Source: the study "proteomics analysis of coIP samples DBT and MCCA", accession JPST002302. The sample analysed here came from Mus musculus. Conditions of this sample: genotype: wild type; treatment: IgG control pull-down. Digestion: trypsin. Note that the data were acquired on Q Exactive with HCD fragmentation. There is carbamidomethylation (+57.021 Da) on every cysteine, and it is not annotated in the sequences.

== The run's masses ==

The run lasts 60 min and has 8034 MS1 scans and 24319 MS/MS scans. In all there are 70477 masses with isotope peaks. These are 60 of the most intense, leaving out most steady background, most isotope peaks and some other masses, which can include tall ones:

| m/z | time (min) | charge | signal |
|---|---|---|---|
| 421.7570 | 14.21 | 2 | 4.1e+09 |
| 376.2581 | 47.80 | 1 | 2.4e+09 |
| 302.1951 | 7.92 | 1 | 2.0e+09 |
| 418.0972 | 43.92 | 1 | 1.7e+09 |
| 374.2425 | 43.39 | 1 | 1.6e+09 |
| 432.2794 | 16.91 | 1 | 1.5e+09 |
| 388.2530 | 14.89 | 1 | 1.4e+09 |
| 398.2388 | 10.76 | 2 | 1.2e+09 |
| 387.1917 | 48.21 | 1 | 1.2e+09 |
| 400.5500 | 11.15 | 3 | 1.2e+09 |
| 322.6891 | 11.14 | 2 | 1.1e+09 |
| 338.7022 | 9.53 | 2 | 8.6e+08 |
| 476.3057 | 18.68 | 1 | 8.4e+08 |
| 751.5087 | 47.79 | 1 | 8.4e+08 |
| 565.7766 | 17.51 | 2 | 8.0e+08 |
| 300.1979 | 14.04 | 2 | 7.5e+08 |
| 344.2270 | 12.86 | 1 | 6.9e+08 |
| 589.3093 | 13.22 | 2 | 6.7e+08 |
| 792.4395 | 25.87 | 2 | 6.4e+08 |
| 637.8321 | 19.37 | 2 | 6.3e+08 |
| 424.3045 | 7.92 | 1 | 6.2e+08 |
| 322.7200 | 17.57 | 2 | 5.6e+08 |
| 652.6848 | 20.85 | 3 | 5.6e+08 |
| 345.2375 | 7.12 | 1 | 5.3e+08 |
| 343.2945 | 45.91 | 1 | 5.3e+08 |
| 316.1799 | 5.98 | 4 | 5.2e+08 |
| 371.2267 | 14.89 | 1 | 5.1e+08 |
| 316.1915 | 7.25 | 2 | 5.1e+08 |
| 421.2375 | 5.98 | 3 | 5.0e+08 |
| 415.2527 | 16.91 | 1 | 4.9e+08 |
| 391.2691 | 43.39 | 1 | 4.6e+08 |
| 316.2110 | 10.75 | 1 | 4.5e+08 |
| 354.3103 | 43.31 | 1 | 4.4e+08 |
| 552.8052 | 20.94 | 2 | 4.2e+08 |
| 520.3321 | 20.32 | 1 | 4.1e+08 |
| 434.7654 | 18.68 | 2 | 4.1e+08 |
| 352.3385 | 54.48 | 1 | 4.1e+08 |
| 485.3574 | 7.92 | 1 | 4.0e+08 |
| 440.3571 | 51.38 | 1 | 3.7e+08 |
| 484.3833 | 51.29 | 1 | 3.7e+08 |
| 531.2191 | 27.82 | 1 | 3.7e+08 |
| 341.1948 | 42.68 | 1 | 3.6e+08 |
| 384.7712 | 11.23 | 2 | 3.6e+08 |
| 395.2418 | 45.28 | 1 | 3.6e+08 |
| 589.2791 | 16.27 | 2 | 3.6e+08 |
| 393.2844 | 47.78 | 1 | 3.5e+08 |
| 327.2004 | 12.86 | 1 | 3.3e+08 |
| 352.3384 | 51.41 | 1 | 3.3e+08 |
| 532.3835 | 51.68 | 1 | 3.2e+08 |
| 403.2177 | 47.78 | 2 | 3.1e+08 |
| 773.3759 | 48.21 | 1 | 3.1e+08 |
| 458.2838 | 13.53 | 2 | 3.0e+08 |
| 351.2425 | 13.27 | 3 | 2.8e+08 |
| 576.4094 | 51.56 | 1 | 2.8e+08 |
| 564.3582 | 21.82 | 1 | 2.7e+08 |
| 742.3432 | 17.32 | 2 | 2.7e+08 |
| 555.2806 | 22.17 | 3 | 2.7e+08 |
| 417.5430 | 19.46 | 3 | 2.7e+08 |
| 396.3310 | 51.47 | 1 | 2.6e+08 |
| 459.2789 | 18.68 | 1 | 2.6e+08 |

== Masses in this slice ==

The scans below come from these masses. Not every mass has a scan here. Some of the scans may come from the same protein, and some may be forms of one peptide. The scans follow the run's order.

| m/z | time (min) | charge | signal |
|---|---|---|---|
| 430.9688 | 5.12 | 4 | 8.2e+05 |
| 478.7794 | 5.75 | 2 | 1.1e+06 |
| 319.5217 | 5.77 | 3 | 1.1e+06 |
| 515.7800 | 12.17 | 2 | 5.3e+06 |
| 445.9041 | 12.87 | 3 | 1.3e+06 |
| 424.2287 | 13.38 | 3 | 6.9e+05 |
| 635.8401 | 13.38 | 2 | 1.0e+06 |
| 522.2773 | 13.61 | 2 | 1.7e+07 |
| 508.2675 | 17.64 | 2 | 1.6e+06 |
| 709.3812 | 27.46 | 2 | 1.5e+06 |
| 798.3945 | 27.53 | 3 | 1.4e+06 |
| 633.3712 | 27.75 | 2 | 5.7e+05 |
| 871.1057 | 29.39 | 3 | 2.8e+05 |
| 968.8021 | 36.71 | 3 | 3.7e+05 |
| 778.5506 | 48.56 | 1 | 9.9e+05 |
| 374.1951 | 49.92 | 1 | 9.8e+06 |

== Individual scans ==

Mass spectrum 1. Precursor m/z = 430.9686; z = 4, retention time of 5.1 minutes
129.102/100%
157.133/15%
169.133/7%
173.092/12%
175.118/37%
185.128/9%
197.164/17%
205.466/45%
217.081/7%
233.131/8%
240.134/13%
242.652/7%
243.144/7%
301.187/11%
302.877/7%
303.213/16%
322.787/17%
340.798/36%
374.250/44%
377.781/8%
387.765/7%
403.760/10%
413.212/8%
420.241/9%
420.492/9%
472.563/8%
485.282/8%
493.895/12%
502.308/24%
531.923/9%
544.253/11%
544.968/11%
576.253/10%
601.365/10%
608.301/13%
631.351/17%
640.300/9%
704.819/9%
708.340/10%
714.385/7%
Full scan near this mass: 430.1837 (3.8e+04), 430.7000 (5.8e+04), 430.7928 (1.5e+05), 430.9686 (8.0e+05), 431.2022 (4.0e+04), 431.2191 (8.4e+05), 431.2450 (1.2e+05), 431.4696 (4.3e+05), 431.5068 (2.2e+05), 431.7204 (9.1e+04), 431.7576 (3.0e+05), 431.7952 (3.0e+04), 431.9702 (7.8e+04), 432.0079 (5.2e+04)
Candidates:
1) KLAEKDEEM[Oxidation]EQAKR (99%)
Source protein: Myosin-6 (Myh6, Q02566) (or a close relative)
Identified fragments:
175.118: y1
243.144: y4-NH3 2+
303.213: y2
374.250: y3
485.282: y4-NH3
493.895: y12 3+
502.308: y4
544.253: y9-CH4SO 2+
576.253: y9 2+
608.301: y10-CH4SO 2+
631.351: y5
640.300: y10 2+
704.819: y11 2+
714.385: y6-CH4SO

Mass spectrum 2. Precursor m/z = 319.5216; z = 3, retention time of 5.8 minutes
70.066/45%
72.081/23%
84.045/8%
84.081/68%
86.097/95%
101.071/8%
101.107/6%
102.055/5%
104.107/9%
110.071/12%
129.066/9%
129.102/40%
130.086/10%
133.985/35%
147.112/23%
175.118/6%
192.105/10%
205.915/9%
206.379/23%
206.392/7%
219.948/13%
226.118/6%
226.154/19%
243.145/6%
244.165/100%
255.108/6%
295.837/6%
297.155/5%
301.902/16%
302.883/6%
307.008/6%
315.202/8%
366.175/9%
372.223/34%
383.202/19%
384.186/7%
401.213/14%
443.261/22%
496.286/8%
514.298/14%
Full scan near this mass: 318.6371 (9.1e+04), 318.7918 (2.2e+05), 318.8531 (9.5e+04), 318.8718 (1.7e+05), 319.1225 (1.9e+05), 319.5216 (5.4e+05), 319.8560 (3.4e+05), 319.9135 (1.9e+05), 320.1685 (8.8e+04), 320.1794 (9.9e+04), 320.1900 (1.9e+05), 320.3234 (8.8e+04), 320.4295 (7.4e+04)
Candidates:
1) KNASLAGAPK (99%)
Source protein: [Pyruvate dehydrogenase (acetyl-transferring)] kinase isozyme 2, mitochondrial (Pdk2, Q9JK42)
Identified fragments:
70.066: P immonium
84.081: K-NH3 immonium
86.097: L/I immonium
101.071: internal AG-CO
101.107: a1
129.066: internal AG
129.102: y1-H2O
130.086: y1-NH3
147.112: y1
192.105: b4-H2O 2+
226.118: b2-NH3
226.154: y2-H2O
243.145: b2
244.165: y2
297.155: b3-NH3
315.202: y3
372.223: y4
383.202: b4-H2O
384.186: b4-NH3
401.213: b4
443.261: y5
496.286: b5-H2O
514.298: b5

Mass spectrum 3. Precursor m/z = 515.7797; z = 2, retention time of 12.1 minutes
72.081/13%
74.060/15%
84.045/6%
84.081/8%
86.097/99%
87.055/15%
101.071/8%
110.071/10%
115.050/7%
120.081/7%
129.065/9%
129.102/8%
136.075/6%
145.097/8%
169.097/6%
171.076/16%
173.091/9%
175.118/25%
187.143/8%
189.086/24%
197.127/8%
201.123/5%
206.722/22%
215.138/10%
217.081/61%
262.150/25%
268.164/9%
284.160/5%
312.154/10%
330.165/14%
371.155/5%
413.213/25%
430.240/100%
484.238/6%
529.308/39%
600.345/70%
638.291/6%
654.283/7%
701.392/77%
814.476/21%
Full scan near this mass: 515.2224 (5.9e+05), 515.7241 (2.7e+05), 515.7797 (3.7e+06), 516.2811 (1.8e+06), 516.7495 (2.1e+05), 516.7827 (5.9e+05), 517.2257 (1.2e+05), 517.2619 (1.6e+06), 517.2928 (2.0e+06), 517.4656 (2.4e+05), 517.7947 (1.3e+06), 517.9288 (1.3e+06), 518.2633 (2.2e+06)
Candidates:
1) TDLTAVPASR (99%)
Source protein: Isovaleryl-CoA dehydrogenase, mitochondrial (Ivd, Q9JHI5)
Identified fragments:
72.081: V immonium
74.060: a1
86.097: L/I immonium
145.097: internal TA-CO
169.097: internal PA
173.091: internal TA
175.118: y1
187.143: internal LT-CO
189.086: a2
197.127: internal VP
215.138: internal LT
217.081: b2
262.150: y2
268.164: internal AVP
312.154: b3-H2O
330.165: b3
413.213: y4-NH3
430.240: y4
484.238: b5-H2O
529.308: y5
600.345: y6
701.392: y7
814.476: y8

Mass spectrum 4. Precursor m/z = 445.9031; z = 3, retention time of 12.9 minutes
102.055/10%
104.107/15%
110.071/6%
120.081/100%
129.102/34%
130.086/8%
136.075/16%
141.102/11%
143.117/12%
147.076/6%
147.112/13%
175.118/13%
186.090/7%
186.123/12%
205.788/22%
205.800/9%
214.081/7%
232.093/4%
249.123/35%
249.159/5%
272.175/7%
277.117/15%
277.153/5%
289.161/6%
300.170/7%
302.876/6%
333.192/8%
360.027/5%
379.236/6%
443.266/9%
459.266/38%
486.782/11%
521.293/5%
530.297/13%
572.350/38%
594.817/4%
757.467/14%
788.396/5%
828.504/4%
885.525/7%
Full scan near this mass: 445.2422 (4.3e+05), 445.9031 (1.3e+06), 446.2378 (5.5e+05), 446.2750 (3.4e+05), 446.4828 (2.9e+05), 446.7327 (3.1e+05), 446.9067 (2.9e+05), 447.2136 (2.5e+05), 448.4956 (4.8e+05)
Candidates:
1) FESSGAGKIGLGGR (99%)
Source protein: Keratin, type I cytoskeletal 9 (KRT9, P35527, Homo sapiens) (or a close relative), a common contaminant
Identified fragments:
102.055: E immonium
120.081: F immonium
175.118: y1
186.123: internal GK
214.081: internal SSG-H2O
232.093: internal SSG
249.123: a2
277.117: b2
289.161: y3
379.236: y8 2+
443.266: y10 2+
459.266: y5
486.782: y11 2+
521.293: y12-H2O 2+
530.297: y12 2+
572.350: y6
594.817: y13 2+
757.467: y8
828.504: y9
885.525: y10

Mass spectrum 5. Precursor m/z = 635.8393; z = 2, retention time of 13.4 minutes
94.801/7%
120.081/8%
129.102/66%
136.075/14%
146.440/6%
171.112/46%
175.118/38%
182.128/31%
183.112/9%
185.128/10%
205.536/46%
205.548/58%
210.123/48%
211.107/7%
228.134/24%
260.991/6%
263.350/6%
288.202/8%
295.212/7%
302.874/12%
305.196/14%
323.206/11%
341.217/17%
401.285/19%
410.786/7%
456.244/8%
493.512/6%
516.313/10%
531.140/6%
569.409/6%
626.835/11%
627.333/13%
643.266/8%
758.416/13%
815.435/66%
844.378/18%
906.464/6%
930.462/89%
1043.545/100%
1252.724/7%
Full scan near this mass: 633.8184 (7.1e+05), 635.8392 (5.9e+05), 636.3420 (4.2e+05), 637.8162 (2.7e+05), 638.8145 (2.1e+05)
Candidates:
1) [Acetyl]-GKLDGNQDLIR (90%)
2) GK[Acetyl]LDGNQDLIR (5%)
Source protein: Isocitrate dehydrogenase [NADP], mitochondrial (Idh2, P54071)
Identified fragments (best match):
175.118: y1
210.123: b2-H2O
211.107: b2-NH3
228.134: b2
288.202: y2
323.206: b3-H2O
341.217: b3
401.285: y3
456.244: b4
516.313: y4
626.835: parent-H2O 2+
627.333: parent-H2O 2+ isotope
758.416: y6
815.435: y7
930.462: y8
1043.545: y9

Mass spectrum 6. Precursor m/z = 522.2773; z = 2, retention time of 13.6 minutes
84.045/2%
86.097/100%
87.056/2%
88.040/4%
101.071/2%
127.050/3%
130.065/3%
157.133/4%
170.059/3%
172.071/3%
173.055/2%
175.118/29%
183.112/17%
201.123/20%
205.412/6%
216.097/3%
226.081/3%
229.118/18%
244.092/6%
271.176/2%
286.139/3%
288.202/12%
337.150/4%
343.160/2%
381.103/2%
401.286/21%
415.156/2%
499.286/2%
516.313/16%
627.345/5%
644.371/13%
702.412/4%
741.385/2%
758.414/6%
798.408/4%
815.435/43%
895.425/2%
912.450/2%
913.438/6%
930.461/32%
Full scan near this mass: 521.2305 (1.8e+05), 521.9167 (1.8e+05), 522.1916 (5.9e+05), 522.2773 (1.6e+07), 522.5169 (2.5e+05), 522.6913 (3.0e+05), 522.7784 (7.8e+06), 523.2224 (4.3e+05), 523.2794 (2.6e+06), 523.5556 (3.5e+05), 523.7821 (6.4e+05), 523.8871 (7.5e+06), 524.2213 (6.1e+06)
Against scan 5, this peptide measures about 227.12 Da lighter. Shared peaks include scan 5's y1, y2, y3, y4, y6, y7 and y8. Moved by the same mass: that scan's b4 to 229.118 (b2 here).
Candidates:
1) LDGNQDLIR (99%)
Source protein: Isocitrate dehydrogenase [NADP], mitochondrial (Idh2, P54071)
Identified fragments:
84.045: Q-NH3 immonium
86.097: L/I immonium
87.056: N immonium
88.040: D immonium
101.071: Q immonium
172.071: internal GN
173.055: internal DG
175.118: y1
201.123: a2
216.097: internal QD-CO
229.118: b2
244.092: internal QD
271.176: y2-NH3
286.139: b3
288.202: y2
401.286: y3
415.156: internal DGNQ
499.286: y4-NH3
516.313: y4
627.345: y5-NH3
644.371: y5
741.385: y6-NH3
758.414: y6
798.408: y7-NH3
815.435: y7
912.450: y8-H2O
913.438: y8-NH3
930.461: y8

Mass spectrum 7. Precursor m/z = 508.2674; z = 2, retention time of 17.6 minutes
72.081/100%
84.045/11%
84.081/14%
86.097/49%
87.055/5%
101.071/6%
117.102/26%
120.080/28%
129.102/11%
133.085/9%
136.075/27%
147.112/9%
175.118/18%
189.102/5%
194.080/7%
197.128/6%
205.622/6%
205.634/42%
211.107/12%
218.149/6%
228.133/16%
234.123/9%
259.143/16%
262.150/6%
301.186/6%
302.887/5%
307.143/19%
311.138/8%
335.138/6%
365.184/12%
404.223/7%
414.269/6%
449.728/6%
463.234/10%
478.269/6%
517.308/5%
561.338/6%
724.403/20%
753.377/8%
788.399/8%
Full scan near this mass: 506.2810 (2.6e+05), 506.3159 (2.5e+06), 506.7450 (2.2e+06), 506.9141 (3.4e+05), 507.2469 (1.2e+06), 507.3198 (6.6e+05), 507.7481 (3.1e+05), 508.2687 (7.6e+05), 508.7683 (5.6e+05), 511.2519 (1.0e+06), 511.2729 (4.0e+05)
Candidates:
1) VQYFIM[Oxidation]AK (99%)
Source protein: Laforin (Epm2a, Q9WUA5)
Identified fragments:
72.081: V immonium
84.045: Q-NH3 immonium
84.081: K-NH3 immonium
86.097: L/I immonium
101.071: Q immonium
120.080: F immonium
129.102: y1-H2O
136.075: Y immonium
147.112: y1
211.107: b2-NH3
218.149: y2
228.133: b2
301.186: y3-CH4SO
311.138: internal YF
365.184: y3
414.269: y4-CH4SO
478.269: y4
561.338: y5-CH4SO
724.403: y6-CH4SO
788.399: y6

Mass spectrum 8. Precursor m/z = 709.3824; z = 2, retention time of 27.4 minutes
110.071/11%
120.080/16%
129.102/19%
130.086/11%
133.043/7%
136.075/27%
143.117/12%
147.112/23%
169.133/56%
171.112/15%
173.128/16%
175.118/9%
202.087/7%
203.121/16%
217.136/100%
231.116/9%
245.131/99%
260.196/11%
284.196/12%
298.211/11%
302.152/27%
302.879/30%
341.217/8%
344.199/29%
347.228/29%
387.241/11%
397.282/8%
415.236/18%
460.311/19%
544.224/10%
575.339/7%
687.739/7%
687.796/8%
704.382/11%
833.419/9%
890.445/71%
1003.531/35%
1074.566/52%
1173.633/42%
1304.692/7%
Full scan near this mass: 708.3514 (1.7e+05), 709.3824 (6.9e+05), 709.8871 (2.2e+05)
Candidates:
1) IMVALGEEDLSIK (99%)
Source protein: [Pyruvate dehydrogenase (acetyl-transferring)] kinase isozyme 2, mitochondrial (Pdk2, Q9JK42)
Identified fragments:
129.102: y1-H2O
130.086: y1-NH3
143.117: internal VA-CO
147.112: y1
171.112: internal VA
203.121: internal MV-CO
217.136: a2
231.116: internal MV
245.131: b2
260.196: y2
284.196: internal VAL
302.152: internal MVA
341.217: internal VALG
344.199: b3
347.228: y3
387.241: a4
415.236: b4
460.311: y4
575.339: y5
704.382: y6
833.419: y7
890.445: y8
1003.531: y9
1074.566: y10
1173.633: y11

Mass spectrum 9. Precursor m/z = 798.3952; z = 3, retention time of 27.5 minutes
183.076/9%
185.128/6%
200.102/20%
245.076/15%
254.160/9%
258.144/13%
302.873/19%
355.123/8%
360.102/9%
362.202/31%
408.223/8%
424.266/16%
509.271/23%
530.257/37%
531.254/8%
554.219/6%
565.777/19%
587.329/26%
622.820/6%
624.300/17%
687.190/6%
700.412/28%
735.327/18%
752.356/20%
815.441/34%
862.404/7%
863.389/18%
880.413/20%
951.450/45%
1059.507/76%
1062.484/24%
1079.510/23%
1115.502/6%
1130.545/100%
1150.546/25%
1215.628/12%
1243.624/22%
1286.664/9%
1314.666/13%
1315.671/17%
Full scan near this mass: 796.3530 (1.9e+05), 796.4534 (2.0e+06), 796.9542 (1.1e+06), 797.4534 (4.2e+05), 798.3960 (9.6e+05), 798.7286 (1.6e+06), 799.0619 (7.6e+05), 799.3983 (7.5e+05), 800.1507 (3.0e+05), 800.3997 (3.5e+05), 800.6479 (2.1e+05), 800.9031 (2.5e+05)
Candidates:
1) RPAVYIDEDALAQAQQDFSQK (99%)
Source protein: Laforin (Epm2a, Q9WUA5)
Identified fragments:
185.128: internal AL
200.102: internal AQ
245.076: internal DE
254.160: b2
258.144: y2-NH3
360.102: internal DED
362.202: y3
408.223: b7 2+
424.266: b4
509.271: y4
530.257: b9 2+
531.254: y9-H2O 2+
565.777: b10 2+
587.329: b5
624.300: y5
700.412: b6
735.327: y6-NH3
752.356: y6
815.441: b7
862.404: y7-H2O
863.389: y7-NH3
880.413: y7
951.450: y8
1059.507: b9
1062.484: y9-NH3
1079.510: y9
1130.545: b10
1150.546: y10
1215.628: a11
1243.624: b11
1286.664: a12
1314.666: b12
1315.671: b12 isotope

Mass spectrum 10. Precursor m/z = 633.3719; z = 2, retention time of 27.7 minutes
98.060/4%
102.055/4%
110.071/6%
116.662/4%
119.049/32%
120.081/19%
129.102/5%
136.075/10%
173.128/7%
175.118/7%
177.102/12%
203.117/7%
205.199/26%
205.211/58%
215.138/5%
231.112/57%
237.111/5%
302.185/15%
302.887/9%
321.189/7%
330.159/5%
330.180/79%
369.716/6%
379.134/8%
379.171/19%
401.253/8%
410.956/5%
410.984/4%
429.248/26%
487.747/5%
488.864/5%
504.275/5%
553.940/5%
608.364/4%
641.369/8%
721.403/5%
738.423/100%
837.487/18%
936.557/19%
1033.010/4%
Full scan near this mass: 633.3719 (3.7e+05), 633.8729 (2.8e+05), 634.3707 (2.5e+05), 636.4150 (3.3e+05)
Candidates:
1) [Delta:H(2)C(2)]-FGVVVPPAVAGAR (85%)
Source protein: Laforin (Epm2a, Q9WUA5)
Identified fragments:
120.081: F immonium
175.118: y1
203.117: a2
231.112: b2
302.185: a3
321.189: y7 2+
330.180: b3
369.716: y8 2+
401.253: a4
429.248: b4
641.369: y7
721.403: y8-NH3
738.423: y8
837.487: y9
936.557: y10

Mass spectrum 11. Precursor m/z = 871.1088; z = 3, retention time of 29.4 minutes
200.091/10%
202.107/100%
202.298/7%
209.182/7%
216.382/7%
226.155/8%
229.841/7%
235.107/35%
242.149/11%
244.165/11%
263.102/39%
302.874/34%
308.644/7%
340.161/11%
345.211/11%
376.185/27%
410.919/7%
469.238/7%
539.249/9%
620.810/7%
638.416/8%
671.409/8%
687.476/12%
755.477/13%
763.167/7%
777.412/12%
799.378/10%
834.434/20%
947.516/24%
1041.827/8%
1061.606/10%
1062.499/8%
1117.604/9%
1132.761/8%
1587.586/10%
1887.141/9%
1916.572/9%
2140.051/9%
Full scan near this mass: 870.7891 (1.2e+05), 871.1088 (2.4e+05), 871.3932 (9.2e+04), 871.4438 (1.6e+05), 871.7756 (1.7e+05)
Candidates:
1) DFIYVSQ[Deamidated]DPKDQ[Deamidated]LLLGPTYATPK (60%)
2) DFIYVSQDPKDQ[Deamidated]LLLGPTYATPK via the M+1 peak (10%)
3) DFIYVSQ[Deamidated]DPKDQLLLGPTYATPK via the M+1 peak (10%)
Source protein: Trifunctional enzyme subunit beta, mitochondrial (Hadhb, Q99JY0), if the peptide is right
Identified fragments (best match):
226.155: y2-H2O
235.107: a2
244.165: y2
263.102: b2
345.211: y3
376.185: b3
539.249: b4
777.412: y7
834.434: y8
947.516: y9

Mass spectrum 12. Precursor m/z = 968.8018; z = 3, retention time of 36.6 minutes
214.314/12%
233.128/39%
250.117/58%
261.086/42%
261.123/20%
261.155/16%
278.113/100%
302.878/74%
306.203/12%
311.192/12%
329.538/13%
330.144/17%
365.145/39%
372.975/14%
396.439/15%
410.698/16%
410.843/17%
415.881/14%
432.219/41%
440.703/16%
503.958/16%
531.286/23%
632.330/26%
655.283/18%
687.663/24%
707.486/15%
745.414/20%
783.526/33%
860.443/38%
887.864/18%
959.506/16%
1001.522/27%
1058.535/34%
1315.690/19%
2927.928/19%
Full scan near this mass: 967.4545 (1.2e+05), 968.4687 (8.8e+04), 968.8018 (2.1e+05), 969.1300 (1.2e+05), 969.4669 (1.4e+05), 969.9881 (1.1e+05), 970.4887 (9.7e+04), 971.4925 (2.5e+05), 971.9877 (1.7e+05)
Candidates:
1) NYSPYYN[Deamidated]TIDDLKDQIVDLTVGNNK via the M+1 peak (75%)
2) NYSPYYNTIDDLKDQ[Deamidated]IVDLTVGNNK via the M+1 peak (15%)
Source protein: Keratin, type I cytoskeletal 9 (KRT9, P35527, Homo sapiens) (or a close relative), a common contaminant
Identified fragments (best match):
233.128: internal PY-CO
250.117: a2
261.086: b2-NH3
261.123: internal PY
261.155: y2
278.113: b2
365.145: b3
432.219: y4
531.286: y5
632.330: y6
745.414: y7
860.443: y8
959.506: y9
1058.535: y19 2+
1315.690: y12

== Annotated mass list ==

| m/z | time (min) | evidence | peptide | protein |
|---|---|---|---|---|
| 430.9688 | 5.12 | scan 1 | KLAEKDEEM[Oxidation]EQAKR | Myh6 (or a close relative) |
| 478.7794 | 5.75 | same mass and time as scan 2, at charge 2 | KNASLAGAPK | Pdk2 |
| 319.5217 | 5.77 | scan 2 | KNASLAGAPK | Pdk2 |
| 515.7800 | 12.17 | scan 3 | TDLTAVPASR | Ivd |
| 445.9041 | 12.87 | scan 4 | FESSGAGKIGLGGR | KRT9 of Homo sapiens (or a close relative), a contaminant |
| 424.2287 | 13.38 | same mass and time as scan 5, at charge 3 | [Acetyl]-GKLDGNQDLIR (site uncertain) | Idh2 |
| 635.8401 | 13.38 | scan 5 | [Acetyl]-GKLDGNQDLIR (site uncertain) | Idh2 |
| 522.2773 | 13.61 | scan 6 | LDGNQDLIR | Idh2 |
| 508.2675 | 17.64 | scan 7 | VQYFIM[Oxidation]AK | Epm2a |
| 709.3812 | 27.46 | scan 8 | IMVALGEEDLSIK | Pdk2 |
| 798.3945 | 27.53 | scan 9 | RPAVYIDEDALAQAQQDFSQK | Epm2a |
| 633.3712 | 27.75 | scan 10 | [Delta:H(2)C(2)]-FGVVVPPAVAGAR | Epm2a |
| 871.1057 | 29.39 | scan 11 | DFIYVSQ[Deamidated]DPKDQ[Deamidated]LLLGPTYATPK (uncertain) | Hadhb, if the peptide is right |
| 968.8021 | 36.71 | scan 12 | NYSPYYN[Deamidated]TIDDLKDQIVDLTVGNNK via the M+1 peak (uncertain) | KRT9 of Homo sapiens (or a close relative), a contaminant |
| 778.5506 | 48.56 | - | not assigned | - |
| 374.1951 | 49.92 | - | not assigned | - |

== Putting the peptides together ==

- Scans 2 and 8: 2 peptides of [Pyruvate dehydrogenase (acetyl-transferring)] kinase isozyme 2, mitochondrial (Pdk2, Q9JK42). These scans cover residues 9-18 and 275-287 of its 407 residues.
- Scans 4 and 12: 2 peptides of Keratin, type I cytoskeletal 9 (KRT9, P35527, Homo sapiens), a common contaminant. These scans cover residues 200-224 and 465-478 of its 623 residues.
- Scans 5 and 6: 2 peptides of Isocitrate dehydrogenase [NADP], mitochondrial (Idh2, P54071). These scans cover residues 383-393 of its 452 residues.
- Scans 7, 9 and 10: 3 peptides of Laforin (Epm2a, Q9WUA5). These scans cover residues 5-17 and 291-319 of its 330 residues.